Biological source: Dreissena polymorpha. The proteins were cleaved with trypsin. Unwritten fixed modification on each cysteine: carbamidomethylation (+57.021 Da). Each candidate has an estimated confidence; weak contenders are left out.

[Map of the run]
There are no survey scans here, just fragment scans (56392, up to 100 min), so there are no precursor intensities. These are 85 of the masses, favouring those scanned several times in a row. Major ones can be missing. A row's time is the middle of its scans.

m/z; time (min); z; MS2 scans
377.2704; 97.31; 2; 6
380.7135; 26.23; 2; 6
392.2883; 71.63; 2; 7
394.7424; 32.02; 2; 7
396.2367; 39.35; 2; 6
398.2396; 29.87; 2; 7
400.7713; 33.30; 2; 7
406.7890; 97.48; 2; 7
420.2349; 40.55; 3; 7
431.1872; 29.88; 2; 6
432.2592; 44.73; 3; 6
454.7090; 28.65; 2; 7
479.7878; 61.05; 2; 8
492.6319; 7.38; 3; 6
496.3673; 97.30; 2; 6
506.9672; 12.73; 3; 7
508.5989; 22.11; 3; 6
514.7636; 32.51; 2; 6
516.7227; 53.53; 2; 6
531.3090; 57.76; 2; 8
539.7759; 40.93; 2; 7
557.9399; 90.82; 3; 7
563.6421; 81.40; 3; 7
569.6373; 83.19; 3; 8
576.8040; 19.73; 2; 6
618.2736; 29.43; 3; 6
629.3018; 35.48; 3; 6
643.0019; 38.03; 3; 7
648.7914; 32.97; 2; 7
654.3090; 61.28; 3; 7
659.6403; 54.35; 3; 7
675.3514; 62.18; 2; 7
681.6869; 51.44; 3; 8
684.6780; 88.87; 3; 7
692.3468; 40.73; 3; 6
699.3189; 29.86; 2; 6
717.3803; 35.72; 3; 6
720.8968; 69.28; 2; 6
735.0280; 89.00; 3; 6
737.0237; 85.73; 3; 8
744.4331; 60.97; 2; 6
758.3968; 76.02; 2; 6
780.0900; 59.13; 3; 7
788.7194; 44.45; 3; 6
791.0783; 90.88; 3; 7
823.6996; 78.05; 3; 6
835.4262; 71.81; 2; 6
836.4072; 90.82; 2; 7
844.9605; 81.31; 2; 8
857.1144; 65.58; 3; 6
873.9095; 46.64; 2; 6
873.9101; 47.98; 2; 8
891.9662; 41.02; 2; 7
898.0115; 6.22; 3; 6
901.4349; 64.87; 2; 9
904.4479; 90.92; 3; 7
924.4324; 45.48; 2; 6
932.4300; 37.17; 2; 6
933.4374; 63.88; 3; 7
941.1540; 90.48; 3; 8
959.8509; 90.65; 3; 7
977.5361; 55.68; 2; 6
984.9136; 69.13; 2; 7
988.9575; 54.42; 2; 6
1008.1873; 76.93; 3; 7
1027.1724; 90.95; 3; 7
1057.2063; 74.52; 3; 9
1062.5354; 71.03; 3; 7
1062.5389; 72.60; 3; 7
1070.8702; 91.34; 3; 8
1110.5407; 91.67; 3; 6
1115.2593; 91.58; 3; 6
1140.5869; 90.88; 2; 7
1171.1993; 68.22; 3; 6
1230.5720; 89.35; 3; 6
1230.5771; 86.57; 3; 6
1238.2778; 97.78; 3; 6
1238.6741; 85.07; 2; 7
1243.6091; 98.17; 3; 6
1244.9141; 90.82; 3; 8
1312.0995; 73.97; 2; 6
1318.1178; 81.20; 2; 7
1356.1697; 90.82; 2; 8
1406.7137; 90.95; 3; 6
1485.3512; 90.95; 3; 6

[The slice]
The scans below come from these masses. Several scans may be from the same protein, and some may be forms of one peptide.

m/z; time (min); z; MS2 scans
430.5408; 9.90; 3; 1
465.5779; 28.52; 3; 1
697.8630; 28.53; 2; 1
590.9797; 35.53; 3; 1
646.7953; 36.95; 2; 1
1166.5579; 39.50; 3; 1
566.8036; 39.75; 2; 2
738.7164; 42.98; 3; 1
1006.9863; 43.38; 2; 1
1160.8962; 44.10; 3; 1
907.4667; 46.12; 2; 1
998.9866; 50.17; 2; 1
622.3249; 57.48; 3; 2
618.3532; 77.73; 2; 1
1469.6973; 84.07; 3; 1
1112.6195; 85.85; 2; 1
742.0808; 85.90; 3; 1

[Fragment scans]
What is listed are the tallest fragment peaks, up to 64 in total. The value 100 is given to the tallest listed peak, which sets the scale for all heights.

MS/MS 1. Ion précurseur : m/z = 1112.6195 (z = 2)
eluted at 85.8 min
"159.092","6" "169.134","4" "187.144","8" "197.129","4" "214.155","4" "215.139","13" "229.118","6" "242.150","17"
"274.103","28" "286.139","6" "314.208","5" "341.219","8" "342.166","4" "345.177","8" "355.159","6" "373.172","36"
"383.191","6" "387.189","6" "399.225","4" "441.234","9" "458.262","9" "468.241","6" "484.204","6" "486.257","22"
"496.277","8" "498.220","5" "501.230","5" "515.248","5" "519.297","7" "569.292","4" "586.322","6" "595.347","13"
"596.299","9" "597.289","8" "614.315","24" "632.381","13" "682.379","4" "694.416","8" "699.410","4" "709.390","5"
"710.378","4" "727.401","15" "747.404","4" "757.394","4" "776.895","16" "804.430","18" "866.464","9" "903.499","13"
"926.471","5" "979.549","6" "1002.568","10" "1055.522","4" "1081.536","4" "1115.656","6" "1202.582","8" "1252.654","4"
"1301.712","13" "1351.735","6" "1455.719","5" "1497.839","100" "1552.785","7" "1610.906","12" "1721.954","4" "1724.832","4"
Matched peaks: 519.297 y4; 632.381 y5; 747.404 y6; 804.430 y7; 903.499 y8; 1002.568 y9; 1115.656 y10; 1301.712 y12; 1497.839 y14; 274.103 b3; 373.172 b4; 486.257 b5; 614.315 b6; 727.401 b7; 1721.954 y16-NH3; 355.159 b4-H2O; 468.241 b5-H2O; 596.299 b6-H2O; 597.289 b6-NH3; 709.390 b7-H2O; 710.378 b7-NH3; 345.177 a4; 458.262 a5; 586.322 a6; 699.410 a7; 169.134 PV-CO internal; 197.129 PV internal; 214.155 IQ-CO internal; 229.118 EV internal; 242.150 IQ internal; 286.139 GEV internal; 341.219 VIQ internal; 383.191 PVGE internal; 399.225 GEVI internal; 496.277 PVGEI internal; 595.347 PVGEIV internal
ID: SGEVIQIPVGEIVVGDICLVK [0.99]
From: Cation-transporting P-type ATPase N-terminal domain-containing protein (DPMN_121501, A0A9D4JTL6)
Probable co-eluting peptide: TIVWNGPPGVFEFANFAAGTK [z=2] - 215.139 b2; 314.208 b3; 926.471 y9; 1055.522 y10; 1202.582 y11; 1552.785 y15

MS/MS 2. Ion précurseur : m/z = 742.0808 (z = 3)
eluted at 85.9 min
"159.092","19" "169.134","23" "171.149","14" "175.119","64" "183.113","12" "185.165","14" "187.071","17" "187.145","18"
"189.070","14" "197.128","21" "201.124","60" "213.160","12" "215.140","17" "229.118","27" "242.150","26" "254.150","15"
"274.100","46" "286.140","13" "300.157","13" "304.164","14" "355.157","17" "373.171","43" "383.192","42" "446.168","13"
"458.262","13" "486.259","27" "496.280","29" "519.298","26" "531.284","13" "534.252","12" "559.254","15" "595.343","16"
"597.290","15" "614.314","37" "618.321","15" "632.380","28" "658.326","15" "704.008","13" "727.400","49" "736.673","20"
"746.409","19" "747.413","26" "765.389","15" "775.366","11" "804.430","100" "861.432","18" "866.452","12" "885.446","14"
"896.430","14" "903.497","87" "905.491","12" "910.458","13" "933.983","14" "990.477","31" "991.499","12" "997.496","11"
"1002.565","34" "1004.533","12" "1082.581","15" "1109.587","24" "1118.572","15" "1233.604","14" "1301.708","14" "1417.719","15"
The same neutral mass as scan 1, in a different charge state and at about the same time. Shared peaks include scan 1's b7, y4, y5, y6, y7, y8, y9 and y12.
Matched peaks: 519.298 y4; 632.380 y5; 747.413 y6; 804.430 y7; 903.497 y8; 1002.565 y9; 1301.708 y12; 274.100 b3; 373.171 b4; 486.259 b5; 614.314 b6; 727.400 b7; 1109.587 b11; 355.157 b4-H2O; 597.290 b6-NH3; 458.262 a5; 254.150 PVG internal; 286.140 GEV internal; 300.157 GEI internal; 383.192 PVGE internal; 446.168 GDIC internal; 496.280 PVGEI internal; 595.343 PVGEIV internal
ID: SGEVIQIPVGEIVVGDICLVK [0.99]
From: Cation-transporting P-type ATPase N-terminal domain-containing protein (DPMN_121501, A0A9D4JTL6)

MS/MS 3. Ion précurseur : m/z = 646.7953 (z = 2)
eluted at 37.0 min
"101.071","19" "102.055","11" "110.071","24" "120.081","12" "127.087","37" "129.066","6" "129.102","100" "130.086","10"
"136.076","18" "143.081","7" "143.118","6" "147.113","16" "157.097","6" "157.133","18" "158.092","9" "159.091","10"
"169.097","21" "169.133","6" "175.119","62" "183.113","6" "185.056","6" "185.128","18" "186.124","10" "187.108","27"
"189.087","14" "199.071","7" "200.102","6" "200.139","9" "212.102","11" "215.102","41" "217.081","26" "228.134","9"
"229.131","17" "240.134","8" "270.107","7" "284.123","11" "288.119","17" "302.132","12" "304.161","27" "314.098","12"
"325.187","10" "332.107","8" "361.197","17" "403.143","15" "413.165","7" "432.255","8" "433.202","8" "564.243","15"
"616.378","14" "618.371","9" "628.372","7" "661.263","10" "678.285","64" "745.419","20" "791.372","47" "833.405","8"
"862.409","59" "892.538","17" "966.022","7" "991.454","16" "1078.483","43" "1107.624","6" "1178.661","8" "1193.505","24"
Matched peaks: 175.119 y1; 304.161 y2; 433.202 y3; 564.243 y4; 678.285 y5; 791.372 y6; 862.409 y7; 991.454 y8; 1078.483 y9; 1193.505 y10; 215.102 b2; 302.132 b3; 158.092 y1-NH3; 661.263 y5-NH3; 284.123 b3-H2O; 413.165 b4-H2O; 187.108 a2; 157.133 AI-CO internal; 185.128 AI internal; 189.087 SE-CO internal; 199.071 SE-H2O internal; 200.139 IN-CO internal; 217.081 SE internal; 228.134 IN internal; 270.107 SEA-H2O internal; 288.119 SEA internal; 314.098 DSE-H2O internal; 332.107 DSE internal; 403.143 DSEA internal; 102.055 imm(E)
ID: VDSEAINMEER [0.99]
From: Cation-transporting P-type ATPase N-terminal domain-containing protein (DPMN_121501, A0A9D4JTL6)

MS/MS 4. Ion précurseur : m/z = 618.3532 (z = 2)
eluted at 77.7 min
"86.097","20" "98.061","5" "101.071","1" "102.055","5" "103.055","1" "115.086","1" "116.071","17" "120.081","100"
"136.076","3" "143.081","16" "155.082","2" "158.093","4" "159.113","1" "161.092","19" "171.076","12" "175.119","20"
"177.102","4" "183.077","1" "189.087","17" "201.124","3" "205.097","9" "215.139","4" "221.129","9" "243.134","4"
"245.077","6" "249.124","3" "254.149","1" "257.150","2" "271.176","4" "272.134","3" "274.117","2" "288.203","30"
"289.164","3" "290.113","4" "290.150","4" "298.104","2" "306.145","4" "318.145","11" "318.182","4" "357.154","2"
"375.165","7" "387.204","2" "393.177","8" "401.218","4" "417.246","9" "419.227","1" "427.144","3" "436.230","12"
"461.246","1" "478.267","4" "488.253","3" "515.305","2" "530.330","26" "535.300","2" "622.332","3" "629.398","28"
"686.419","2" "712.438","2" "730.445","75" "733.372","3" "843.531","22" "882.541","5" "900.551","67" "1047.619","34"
Matched peaks: 175.119 y1; 288.203 y2; 417.246 y3; 530.330 y4; 629.398 y5; 730.445 y6; 843.531 y7; 900.551 y8; 1047.619 y9; 189.087 b2; 393.177 b4; 158.093 y1-NH3; 271.176 y2-NH3; 712.438 y6-H2O; 882.541 y8-H2O; 515.305 y9-H2O^2; 171.076 b2-H2O; 318.145 b3-H2O; 375.165 b4-H2O; 488.253 b5-H2O; 161.092 a2; 177.102 FG-CO internal; 201.124 TV internal; 205.097 FG internal; 215.139 LT internal; 221.129 TF-CO internal; 243.134 LE internal; 249.124 TF internal; 306.145 TFG internal; 318.182 FGL internal; 419.227 TFGL internal; 86.097 imm(L/I); 102.055 imm(E); 120.081 imm(F)
ID: STFGLTVLELR [0.99]
From: Cation-transporting P-type ATPase N-terminal domain-containing protein (DPMN_121501, A0A9D4JTL6)

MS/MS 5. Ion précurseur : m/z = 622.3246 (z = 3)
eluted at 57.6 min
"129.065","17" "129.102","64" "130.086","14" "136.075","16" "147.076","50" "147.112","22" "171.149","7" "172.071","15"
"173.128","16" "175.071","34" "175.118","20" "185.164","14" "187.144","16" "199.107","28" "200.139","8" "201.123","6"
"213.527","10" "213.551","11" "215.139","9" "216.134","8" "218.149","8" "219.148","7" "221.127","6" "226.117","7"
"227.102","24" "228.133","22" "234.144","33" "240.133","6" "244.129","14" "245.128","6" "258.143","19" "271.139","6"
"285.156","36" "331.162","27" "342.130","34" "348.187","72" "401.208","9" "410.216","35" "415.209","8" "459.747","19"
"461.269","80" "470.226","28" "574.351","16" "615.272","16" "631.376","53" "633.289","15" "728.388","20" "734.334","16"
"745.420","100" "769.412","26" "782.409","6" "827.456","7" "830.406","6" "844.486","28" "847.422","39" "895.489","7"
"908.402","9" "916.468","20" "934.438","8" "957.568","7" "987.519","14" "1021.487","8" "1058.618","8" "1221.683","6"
Matched peaks: 147.112 y1; 234.144 y2; 348.187 y3; 461.269 y4; 574.351 y5; 631.376 y6; 745.420 y7; 844.486 y8; 957.568 y9; 1058.618 y10; 1221.683 y11; 175.071 b2; 908.402 b8; 1021.487 b9; 129.102 y1-H2O; 130.086 y1-NH3; 216.134 y2-H2O; 331.162 y3-NH3; 728.388 y7-NH3; 827.456 y8-NH3; 147.076 a2; 244.129 a3; 172.071 NG internal; 187.144 TL-CO internal; 199.107 PE-CO internal; 200.139 IN-CO internal; 215.139 TL internal; 227.102 PE internal; 228.133 IN internal; 271.139 VNG internal; 285.156 NGI internal; 342.130 PED internal; 470.226 PEDK internal; 633.289 PEDKY internal; 734.334 PEDKYT internal; 136.075 imm(Y)
ID: SSPEDKYTLVNGIINSK [0.99]
From: Cation-transporting P-type ATPase N-terminal domain-containing protein (DPMN_121501, A0A9D4JTL6)

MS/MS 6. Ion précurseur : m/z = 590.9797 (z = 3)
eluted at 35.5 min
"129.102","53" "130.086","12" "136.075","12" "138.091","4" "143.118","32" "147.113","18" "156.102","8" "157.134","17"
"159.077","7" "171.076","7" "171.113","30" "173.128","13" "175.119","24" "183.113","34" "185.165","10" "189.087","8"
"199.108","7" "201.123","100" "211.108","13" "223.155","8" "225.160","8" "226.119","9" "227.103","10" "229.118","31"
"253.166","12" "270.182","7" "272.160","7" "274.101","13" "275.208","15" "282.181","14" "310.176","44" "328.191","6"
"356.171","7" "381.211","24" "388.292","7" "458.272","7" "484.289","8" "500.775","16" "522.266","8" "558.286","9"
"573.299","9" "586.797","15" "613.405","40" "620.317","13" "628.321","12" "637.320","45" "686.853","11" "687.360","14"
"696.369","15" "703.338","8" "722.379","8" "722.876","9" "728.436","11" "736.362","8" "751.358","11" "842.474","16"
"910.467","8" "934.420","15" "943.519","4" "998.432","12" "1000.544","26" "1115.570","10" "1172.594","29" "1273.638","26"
Matched peaks: 147.113 y1; 275.208 y2; 388.292 y3; 613.405 y6; 728.436 y7; 842.474 y8; 943.519 y9; 1000.544 y10; 500.775 y10^2; 1115.570 y11; 558.286 y11^2; 1172.594 y12; 586.797 y12^2; 1273.638 y13; 637.320 y13^2; 686.853 y14^2; 722.379 y15^2; 229.118 b2; 328.191 b3; 129.102 y1-H2O; 130.086 y1-NH3; 270.182 y5-NH3^2; 628.321 y13-H2O^2; 211.108 b2-H2O; 310.176 b3-H2O; 381.211 b4-H2O; 201.123 a2; 143.118 VA-CO internal; 159.077 TG internal; 171.113 VA internal; 226.119 GPA internal; 272.160 AVT internal; 274.101 TGD internal; 282.181 PAL internal; 687.360 y14^2 isotope; 722.876 y15^2 isotope
ID: EVVAVTGDGTNDGPALKK [0.99]
From: Cation-transporting P-type ATPase N-terminal domain-containing protein (DPMN_121501, A0A9D4JTL6)

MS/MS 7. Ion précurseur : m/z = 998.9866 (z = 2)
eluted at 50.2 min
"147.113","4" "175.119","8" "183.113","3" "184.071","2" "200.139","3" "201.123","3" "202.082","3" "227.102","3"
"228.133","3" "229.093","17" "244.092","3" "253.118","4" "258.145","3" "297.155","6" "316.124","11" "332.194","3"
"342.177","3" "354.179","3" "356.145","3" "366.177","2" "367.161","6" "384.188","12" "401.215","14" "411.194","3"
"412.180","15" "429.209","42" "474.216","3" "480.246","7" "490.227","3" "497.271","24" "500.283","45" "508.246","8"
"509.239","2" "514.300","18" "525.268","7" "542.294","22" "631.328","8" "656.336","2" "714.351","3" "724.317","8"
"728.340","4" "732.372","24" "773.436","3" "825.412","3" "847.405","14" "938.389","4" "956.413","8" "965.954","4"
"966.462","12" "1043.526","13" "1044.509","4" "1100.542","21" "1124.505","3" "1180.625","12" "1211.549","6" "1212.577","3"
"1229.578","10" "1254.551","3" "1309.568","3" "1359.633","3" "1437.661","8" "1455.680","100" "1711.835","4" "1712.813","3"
Matched peaks: 147.113 y1; 332.194 y3; 500.283 y5; 631.328 y6; 732.372 y7; 847.405 y8; 1043.526 y10; 1100.542 y11; 1229.578 y12; 1455.680 y14; 728.340 y14^2; 201.123 b2; 429.209 b4; 542.294 b5; 258.145 y2-NH3; 714.351 y7-H2O; 1437.661 y14-H2O; 183.113 b2-H2O; 297.155 b3-H2O; 411.194 b4-H2O; 412.180 b4-NH3; 525.268 b5-NH3; 401.215 a4; 514.300 a5; 184.071 SN-H2O internal; 200.139 NI-CO internal; 202.082 SN internal; 227.102 PE internal; 228.133 NI internal; 229.093 NN internal; 316.124 SNN internal; 342.177 NNI internal; 354.179 PAGQ internal; 356.145 PEE internal
ID: LSNNIPEEGPVDTMPAGQK [0.99]
From: Cation-transporting P-type ATPase N-terminal domain-containing protein (DPMN_121501, A0A9D4JTL6)

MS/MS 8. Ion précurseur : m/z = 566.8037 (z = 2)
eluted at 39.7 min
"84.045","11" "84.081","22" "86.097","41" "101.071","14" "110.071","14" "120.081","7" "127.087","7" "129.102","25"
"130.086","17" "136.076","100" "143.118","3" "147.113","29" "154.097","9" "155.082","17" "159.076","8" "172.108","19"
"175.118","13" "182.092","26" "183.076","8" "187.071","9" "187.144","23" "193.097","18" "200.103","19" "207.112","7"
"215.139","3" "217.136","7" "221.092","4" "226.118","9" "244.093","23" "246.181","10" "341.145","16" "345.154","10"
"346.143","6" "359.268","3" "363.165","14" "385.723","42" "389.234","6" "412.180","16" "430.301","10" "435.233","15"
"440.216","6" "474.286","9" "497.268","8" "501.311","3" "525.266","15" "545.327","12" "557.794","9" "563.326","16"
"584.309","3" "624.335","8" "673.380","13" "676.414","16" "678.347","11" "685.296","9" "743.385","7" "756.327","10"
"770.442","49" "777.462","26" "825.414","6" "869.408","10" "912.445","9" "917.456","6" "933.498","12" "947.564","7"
Matched peaks: 147.113 y1; 246.181 y2; 359.268 y3; 430.301 y4; 545.327 y5; 673.380 y6; 770.442 y7; 385.723 y7^2; 933.498 y8; 200.103 b2; 363.165 b3; 129.102 y1-H2O; 130.086 y1-NH3; 182.092 b2-H2O; 183.076 b2-NH3; 345.154 b3-H2O; 346.143 b3-NH3; 685.296 b6-H2O; 756.327 b7-H2O; 869.408 b8-H2O; 101.071 a1; 172.108 a2; 557.794 parent-H2O^2; 226.118 PQ internal; 341.145 PQD internal; 412.180 PQDA internal; 525.266 PQDAL internal; 624.335 PQDALV internal; 84.045 imm(Q-NH3); 84.081 imm(K-NH3); 86.097 imm(L/I); 136.076 imm(Y)
ID: QAYPQDALVK [0.99]
From: Cation-transporting P-type ATPase N-terminal domain-containing protein (DPMN_121501, A0A9D4JTL6)
Probable co-eluting peptide: DAGLTIKPYR [z=2] - 175.118 y1; 187.071 b2; 244.093 b3; 435.233 y3; 563.326 y4; 676.414 y5; 777.462 y6; 947.564 y8

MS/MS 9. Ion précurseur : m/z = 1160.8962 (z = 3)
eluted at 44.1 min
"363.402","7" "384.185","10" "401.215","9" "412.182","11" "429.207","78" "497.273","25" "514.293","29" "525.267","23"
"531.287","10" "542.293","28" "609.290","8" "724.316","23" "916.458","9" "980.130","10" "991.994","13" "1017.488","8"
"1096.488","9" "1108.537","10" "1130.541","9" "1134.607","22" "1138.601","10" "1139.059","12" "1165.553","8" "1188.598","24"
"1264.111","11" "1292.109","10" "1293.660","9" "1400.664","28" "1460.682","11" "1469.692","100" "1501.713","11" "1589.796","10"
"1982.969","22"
Matched peaks: 531.287 y5; 1188.598 y11; 1400.664 y13; 1501.713 y14; 1982.969 y19; 991.994 y19^2; 1165.553 y22^2; 1292.109 y25^2; 1469.692 y28^2; 429.207 b4; 542.293 b5; 1460.682 y28-H2O^2; 412.182 b4-NH3; 525.267 b5-NH3; 401.215 a4; 609.290 PEEGPV internal
ID: LSNNIPEEGPVDTMPAGQKTPDEEEKAAPTASR picked at isotope +1 [0.90]
From: Cation-transporting P-type ATPase N-terminal domain-containing protein (DPMN_121501, A0A9D4JTL6)

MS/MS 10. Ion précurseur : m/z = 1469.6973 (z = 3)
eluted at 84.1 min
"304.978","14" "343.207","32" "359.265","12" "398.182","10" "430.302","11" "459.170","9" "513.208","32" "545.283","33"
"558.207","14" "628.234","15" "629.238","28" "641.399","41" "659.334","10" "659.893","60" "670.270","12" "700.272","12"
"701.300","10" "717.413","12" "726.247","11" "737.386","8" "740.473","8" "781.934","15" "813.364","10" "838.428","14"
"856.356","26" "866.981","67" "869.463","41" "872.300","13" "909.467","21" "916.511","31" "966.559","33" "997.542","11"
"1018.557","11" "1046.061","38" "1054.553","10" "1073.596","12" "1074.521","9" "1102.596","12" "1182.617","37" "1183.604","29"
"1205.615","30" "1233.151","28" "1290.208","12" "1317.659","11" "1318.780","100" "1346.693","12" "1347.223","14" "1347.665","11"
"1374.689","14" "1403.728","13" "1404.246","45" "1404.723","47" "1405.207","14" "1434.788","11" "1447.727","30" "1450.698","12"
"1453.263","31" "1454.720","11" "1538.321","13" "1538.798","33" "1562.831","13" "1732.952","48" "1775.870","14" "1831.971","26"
Matched peaks: 359.265 y3; 430.302 y4; 641.399 y6; 740.473 y7; 966.559 y9; 1318.780 y12; 659.893 y12^2; 717.413 y13^2; 1562.831 y14; 781.934 y14^2; 1732.952 y16; 866.981 y16^2; 916.511 y17^2; 1046.061 y19^2; 1102.596 y20^2; 1182.617 y21^2; 1233.151 y22^2; 1346.693 y24^2; 1403.728 y25^2; 1453.263 y26^2; 1538.321 y28^2; 459.170 b4; 670.270 b6; 856.356 b7; 398.182 PNW internal; 513.208 DPNW internal; 628.234 PNWDD internal; 629.238 PNWDD internal isotope
ID: IDDDPNWDDEDGIVNNLTCICVVGIEDPVRPEVPNAIVK picked at isotope +2 [0.60] / IDDDPN(deam)WDDEDGIVNNLTCICVVGIEDPVRPEVPNAIVK picked at isotope +1 [0.20] / IDDDPNWDDEDGIVN(deam)NLTCICVVGIEDPVRPEVPNAIVK picked at isotope +1 [0.15] / IDDDPNWDDEDGIVNN(deam)LTCICVVGIEDPVRPEVPNAIVK picked at isotope +1 [0.05]
Deamidation and a 13C precursor both add about 1 Da.
From: Cation-transporting P-type ATPase N-terminal domain-containing protein (DPMN_121501, A0A9D4JTL6)

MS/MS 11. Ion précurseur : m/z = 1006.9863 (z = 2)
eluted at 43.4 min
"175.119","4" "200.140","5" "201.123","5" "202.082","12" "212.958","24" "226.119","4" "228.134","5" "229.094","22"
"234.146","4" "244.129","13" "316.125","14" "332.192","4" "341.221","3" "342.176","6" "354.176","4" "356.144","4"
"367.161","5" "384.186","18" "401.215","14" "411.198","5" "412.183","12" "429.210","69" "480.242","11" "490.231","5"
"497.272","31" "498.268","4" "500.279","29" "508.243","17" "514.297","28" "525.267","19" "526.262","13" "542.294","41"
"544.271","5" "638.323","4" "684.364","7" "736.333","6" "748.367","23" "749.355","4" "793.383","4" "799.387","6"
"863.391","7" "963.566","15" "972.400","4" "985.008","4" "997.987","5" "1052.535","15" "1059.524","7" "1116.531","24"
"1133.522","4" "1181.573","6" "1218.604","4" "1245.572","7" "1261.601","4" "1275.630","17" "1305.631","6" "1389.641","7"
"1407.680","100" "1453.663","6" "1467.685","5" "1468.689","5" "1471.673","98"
Relative to scan 7, this peptide measures about 16.00 Da heavier. Recurring here: that scan's b2, b4, b5, y3 and y5. Shifted by that mass: that scan's y7 to 748.367, y8 to 863.391, y10 to 1059.524, y11 to 1116.531, y12 to 1245.572.
Matched peaks: 332.192 y3; 500.279 y5; 748.367 y7; 863.391 y8; 1059.524 y10; 1116.531 y11; 1245.572 y12; 1471.673 y14; 736.333 y14^2; 201.123 b2; 429.210 b4; 542.294 b5; 684.364 y7-CH4SO; 1052.535 y11-CH4SO; 1181.573 y12-CH4SO; 1407.680 y14-CH4SO; 1453.663 y14-H2O; 411.198 b4-H2O; 412.183 b4-NH3; 525.267 b5-NH3; 401.215 a4; 514.297 a5; 997.987 parent-H2O^2; 200.140 NI-CO internal; 202.082 SN internal; 226.119 PAG internal; 228.134 NI internal; 229.094 NN internal; 316.125 SNN internal; 342.176 NNI internal; 354.176 PAGQ internal; 356.144 PEE internal
ID: LSNNIPEEGPVDTM(ox)PAGQK [0.99]
From: Cation-transporting P-type ATPase N-terminal domain-containing protein (DPMN_121501, A0A9D4JTL6)

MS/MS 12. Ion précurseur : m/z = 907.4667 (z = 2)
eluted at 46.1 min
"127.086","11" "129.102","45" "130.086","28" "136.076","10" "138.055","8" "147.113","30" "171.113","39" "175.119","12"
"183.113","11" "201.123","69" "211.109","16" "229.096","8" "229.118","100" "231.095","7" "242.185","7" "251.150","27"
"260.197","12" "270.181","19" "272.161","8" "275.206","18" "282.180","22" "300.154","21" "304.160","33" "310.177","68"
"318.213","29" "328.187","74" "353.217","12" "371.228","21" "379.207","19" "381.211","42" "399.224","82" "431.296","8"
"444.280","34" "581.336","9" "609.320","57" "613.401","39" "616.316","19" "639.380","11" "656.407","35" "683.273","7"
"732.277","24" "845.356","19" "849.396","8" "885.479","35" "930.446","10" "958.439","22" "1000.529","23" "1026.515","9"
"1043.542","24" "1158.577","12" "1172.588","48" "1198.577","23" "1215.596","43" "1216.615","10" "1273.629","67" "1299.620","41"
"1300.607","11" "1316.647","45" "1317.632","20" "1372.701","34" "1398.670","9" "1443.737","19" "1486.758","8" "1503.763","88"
Compared with scan 6, this peptide measures about 43.00 Da heavier. The peaks in common include scan 6's b2, b3 and y1. Moved by the same mass: scan 6's y2 to 318.213, y3 to 431.296, y6 to 656.407, y8 to 885.479, y10 to 1043.542.
Matched peaks: 147.113 y1; 318.213 y2; 431.296 y3; 656.407 y6; 885.479 y8; 1043.542 y10; 1158.577 y11; 1215.596 y12; 1316.647 y13; 1486.758 y15; 229.118 b2; 328.187 b3; 399.224 b4; 129.102 y1-H2O; 130.086 y1-NH3; 639.380 y6-NH3; 1026.515 y10-NH3; 1198.577 y12-NH3; 1299.620 y13-NH3; 211.109 b2-H2O; 310.177 b3-H2O; 381.211 b4-H2O; 581.336 b6-H2O; 201.123 a2; 371.228 a4; 171.113 VA internal; 270.181 VVA internal; 272.161 AVT internal; 282.180 PAL internal
ID: EVVAVTGDGTNDGPALK(carb)K [0.90]
From: Cation-transporting P-type ATPase N-terminal domain-containing protein (DPMN_121501, A0A9D4JTL6)

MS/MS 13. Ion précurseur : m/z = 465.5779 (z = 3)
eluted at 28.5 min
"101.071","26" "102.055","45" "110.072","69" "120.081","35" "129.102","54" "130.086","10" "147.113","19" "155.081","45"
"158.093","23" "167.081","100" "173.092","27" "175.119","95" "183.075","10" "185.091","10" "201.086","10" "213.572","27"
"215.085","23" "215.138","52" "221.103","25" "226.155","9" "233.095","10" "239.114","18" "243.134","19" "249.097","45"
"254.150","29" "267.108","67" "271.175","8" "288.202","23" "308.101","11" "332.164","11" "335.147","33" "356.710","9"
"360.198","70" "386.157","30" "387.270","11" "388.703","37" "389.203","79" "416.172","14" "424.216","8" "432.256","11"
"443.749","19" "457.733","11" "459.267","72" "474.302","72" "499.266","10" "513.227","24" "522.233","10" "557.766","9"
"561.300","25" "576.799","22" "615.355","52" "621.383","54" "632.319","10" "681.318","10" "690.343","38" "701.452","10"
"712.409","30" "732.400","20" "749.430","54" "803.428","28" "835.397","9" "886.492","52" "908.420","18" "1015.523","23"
Matched peaks: 175.119 y1; 288.202 y2; 387.270 y3; 474.302 y4; 749.430 y6; 886.492 y7; 443.749 y7^2; 1015.523 y8; 576.799 y9^2; 243.134 b2; 158.093 y1-NH3; 271.175 y2-NH3; 732.400 y6-NH3; 499.266 y8-H2O^2; 632.319 y10-H2O^2; 215.138 a2; 101.071 imm(Q); 102.055 imm(E); 110.072 imm(H); 120.081 imm(F)
ID: IEHEHQFSVIR [0.99]
From: Cation-transporting P-type ATPase N-terminal domain-containing protein (DPMN_121501, A0A9D4JTL6)
Probable co-eluting peptide: EMEAELEEERK [z=3] - 147.113 y1; 432.256 y3; 561.300 y4; 690.343 y5; 803.428 y6

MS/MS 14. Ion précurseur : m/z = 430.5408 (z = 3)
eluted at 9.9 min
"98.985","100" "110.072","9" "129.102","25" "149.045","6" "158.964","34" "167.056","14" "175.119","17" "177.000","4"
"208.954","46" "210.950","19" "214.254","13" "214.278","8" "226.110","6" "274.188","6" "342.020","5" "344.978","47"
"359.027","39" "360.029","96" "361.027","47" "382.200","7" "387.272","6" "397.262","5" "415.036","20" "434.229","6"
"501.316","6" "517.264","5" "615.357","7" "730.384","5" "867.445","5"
Matched peaks: 175.119 y1; 274.188 y2; 387.272 y3; 501.316 y4; 615.357 y5; 730.384 y6; 867.445 y7; 434.229 y7^2; 110.072 imm(H)
ID: KM(ox)M(ox)HDNNLVR [0.90]
From: Cation-transporting P-type ATPase N-terminal domain-containing protein (DPMN_121501, A0A9D4JTL6)

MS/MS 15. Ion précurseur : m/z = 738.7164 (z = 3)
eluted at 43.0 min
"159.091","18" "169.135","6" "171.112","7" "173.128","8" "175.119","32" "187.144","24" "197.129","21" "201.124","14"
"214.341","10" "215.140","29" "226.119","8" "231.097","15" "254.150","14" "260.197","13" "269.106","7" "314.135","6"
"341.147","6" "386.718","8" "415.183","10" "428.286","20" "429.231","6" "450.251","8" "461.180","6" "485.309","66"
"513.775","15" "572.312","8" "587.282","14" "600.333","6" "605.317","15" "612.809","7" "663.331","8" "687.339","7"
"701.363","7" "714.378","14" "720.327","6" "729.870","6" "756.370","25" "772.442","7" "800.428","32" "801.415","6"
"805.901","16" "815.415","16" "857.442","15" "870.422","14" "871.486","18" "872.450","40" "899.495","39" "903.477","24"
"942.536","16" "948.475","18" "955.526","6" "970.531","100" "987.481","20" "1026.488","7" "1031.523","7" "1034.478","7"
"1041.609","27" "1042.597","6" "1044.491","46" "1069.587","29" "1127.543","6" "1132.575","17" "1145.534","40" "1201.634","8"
Matched peaks: 260.197 y2; 428.286 y4; 485.309 y5; 600.333 y6; 714.378 y7; 815.415 y8; 872.450 y9; 987.481 y10; 1044.491 y11; 1145.534 y12; 215.140 b2; 572.312 b5; 701.363 b6; 800.428 b7; 899.495 b8; 450.251 b8^2; 970.531 b9; 1069.587 b10; 1026.488 y11-H2O; 1127.543 y12-H2O; 948.475 y19-NH3^2; 197.129 b2-H2O; 663.331 b13-NH3^2; 187.144 a2; 942.536 a9; 1041.609 a10; 171.112 VA internal; 173.128 VT-CO internal; 201.124 VT internal; 226.119 GPA internal; 341.147 DGPA internal
ID: LTSNREVVAVTGDGTNDGPALK [0.99]
From: Cation-transporting P-type ATPase N-terminal domain-containing protein (DPMN_121501, A0A9D4JTL6)

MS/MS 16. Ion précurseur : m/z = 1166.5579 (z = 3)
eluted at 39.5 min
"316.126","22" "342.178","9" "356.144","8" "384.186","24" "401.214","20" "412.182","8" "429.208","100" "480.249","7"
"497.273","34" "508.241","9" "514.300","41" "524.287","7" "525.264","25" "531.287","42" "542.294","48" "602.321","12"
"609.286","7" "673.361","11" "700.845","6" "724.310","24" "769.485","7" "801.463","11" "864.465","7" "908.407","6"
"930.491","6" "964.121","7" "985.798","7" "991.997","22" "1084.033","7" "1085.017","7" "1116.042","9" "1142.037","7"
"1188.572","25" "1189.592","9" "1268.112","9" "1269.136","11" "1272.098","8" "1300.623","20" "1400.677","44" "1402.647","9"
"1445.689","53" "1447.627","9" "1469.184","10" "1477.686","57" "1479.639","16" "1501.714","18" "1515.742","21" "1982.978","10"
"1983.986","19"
Matched peaks: 531.287 y5; 602.321 y6; 673.361 y7; 801.463 y8; 930.491 y9; 1188.572 y11; 1400.677 y13; 700.845 y13^2; 1501.714 y14; 1982.978 y19; 991.997 y19^2; 1116.042 y21^2; 1477.686 y28^2; 429.208 b4; 542.294 b5; 1084.033 y21-CH4SO^2; 1445.689 y28-CH4SO^2; 1469.184 y28-NH3^2; 412.182 b4-NH3; 524.287 b5-H2O; 525.264 b5-NH3; 401.214 a4; 514.300 a5; 316.126 SNN internal; 342.178 NNI internal; 356.144 PEE internal; 609.286 PEEGPV internal; 1983.986 y19 isotope
ID: LSNNIPEEGPVDTM(ox)PAGQKTPDEEEKAAPTASR picked at isotope +2 [0.90]
From: Cation-transporting P-type ATPase N-terminal domain-containing protein (DPMN_121501, A0A9D4JTL6)

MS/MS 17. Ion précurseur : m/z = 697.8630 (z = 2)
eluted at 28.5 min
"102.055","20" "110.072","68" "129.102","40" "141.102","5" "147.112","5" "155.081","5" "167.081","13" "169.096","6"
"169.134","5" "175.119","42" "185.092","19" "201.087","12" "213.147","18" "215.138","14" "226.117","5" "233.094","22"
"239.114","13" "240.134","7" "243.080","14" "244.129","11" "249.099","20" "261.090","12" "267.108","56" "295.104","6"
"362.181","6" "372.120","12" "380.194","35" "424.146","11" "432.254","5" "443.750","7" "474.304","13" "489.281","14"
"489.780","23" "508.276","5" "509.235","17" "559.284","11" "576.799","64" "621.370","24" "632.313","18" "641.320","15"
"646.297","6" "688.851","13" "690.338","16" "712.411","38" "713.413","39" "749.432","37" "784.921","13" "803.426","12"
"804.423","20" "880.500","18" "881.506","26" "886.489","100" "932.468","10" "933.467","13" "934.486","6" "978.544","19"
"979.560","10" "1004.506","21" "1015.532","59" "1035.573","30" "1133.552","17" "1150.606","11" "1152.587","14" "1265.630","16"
The same neutral mass as scan 13, in a different charge state and at about the same time. Recurring here: that scan's y1, y4, y6, y7, y7^2, y8 and y9^2.
Matched peaks: 175.119 y1; 474.304 y4; 621.370 y5; 749.432 y6; 886.489 y7; 443.750 y7^2; 1015.532 y8; 508.276 y8^2; 1152.587 y9; 576.799 y9^2; 641.320 y10^2; 380.194 b3; 509.235 b4; 646.297 b5; 632.313 y10-H2O^2; 362.181 b3-H2O; 215.138 a2; 688.851 parent-H2O^2; 239.114 EH-CO internal; 249.099 EH-H2O internal; 267.108 EH internal; 102.055 imm(E); 110.072 imm(H)
ID: IEHEHQFSVIR [0.99]
From: Cation-transporting P-type ATPase N-terminal domain-containing protein (DPMN_121501, A0A9D4JTL6)
Probable co-eluting peptide: EMEAELEEERK [z=2] - 147.112 y1; 261.090 b2; 432.254 y3; 690.338 y5; 803.426 y6; 932.468 y7

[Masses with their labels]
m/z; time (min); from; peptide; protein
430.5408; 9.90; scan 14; KM(ox)M(ox)HDNNLVR; Cation-transporting P-type ATPase N-terminal domain-containing protein (A0A9D4JTL6)
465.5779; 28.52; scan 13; IEHEHQFSVIR; Cation-transporting P-type ATPase N-terminal domain-containing protein (A0A9D4JTL6)
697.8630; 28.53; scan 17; IEHEHQFSVIR; Cation-transporting P-type ATPase N-terminal domain-containing protein (A0A9D4JTL6)
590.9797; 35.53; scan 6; EVVAVTGDGTNDGPALKK; Cation-transporting P-type ATPase N-terminal domain-containing protein (A0A9D4JTL6)
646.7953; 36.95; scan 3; VDSEAINMEER; Cation-transporting P-type ATPase N-terminal domain-containing protein (A0A9D4JTL6)
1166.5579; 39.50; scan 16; LSNNIPEEGPVDTM(ox)PAGQKTPDEEEKAAPTASR picked at isotope +2; Cation-transporting P-type ATPase N-terminal domain-containing protein (A0A9D4JTL6)
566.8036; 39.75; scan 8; QAYPQDALVK; Cation-transporting P-type ATPase N-terminal domain-containing protein (A0A9D4JTL6)
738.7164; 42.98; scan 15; LTSNREVVAVTGDGTNDGPALK; Cation-transporting P-type ATPase N-terminal domain-containing protein (A0A9D4JTL6)
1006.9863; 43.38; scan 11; LSNNIPEEGPVDTM(ox)PAGQK; Cation-transporting P-type ATPase N-terminal domain-containing protein (A0A9D4JTL6)
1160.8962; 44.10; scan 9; LSNNIPEEGPVDTMPAGQKTPDEEEKAAPTASR picked at isotope +1; Cation-transporting P-type ATPase N-terminal domain-containing protein (A0A9D4JTL6)
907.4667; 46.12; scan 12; EVVAVTGDGTNDGPALK(carb)K; Cation-transporting P-type ATPase N-terminal domain-containing protein (A0A9D4JTL6)
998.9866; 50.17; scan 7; LSNNIPEEGPVDTMPAGQK; Cation-transporting P-type ATPase N-terminal domain-containing protein (A0A9D4JTL6)
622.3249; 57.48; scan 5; SSPEDKYTLVNGIINSK; Cation-transporting P-type ATPase N-terminal domain-containing protein (A0A9D4JTL6)
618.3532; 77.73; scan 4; STFGLTVLELR; Cation-transporting P-type ATPase N-terminal domain-containing protein (A0A9D4JTL6)
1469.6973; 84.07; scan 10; IDDDPNWDDEDGIVNNLTCICVVGIEDPVRPEVPNAIVK picked at isotope +2 (uncertain); Cation-transporting P-type ATPase N-terminal domain-containing protein (A0A9D4JTL6)
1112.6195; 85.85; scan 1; SGEVIQIPVGEIVVGDICLVK; Cation-transporting P-type ATPase N-terminal domain-containing protein (A0A9D4JTL6)
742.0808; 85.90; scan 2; SGEVIQIPVGEIVVGDICLVK; Cation-transporting P-type ATPase N-terminal domain-containing protein (A0A9D4JTL6)

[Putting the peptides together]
- Scans 1, 2, 3, 4, 5, 6, 7, 8, 9, 10, 11, 12, 13, 14, 15, 16 and 17: 12 peptides of Cation-transporting P-type ATPase N-terminal domain-containing protein (DPMN_121501, A0A9D4JTL6). These scans cover residues 142-152, 301-332, 449-459, 473-505, 595-604, 710-719, 812-850 and 923-962 of its 969 residues.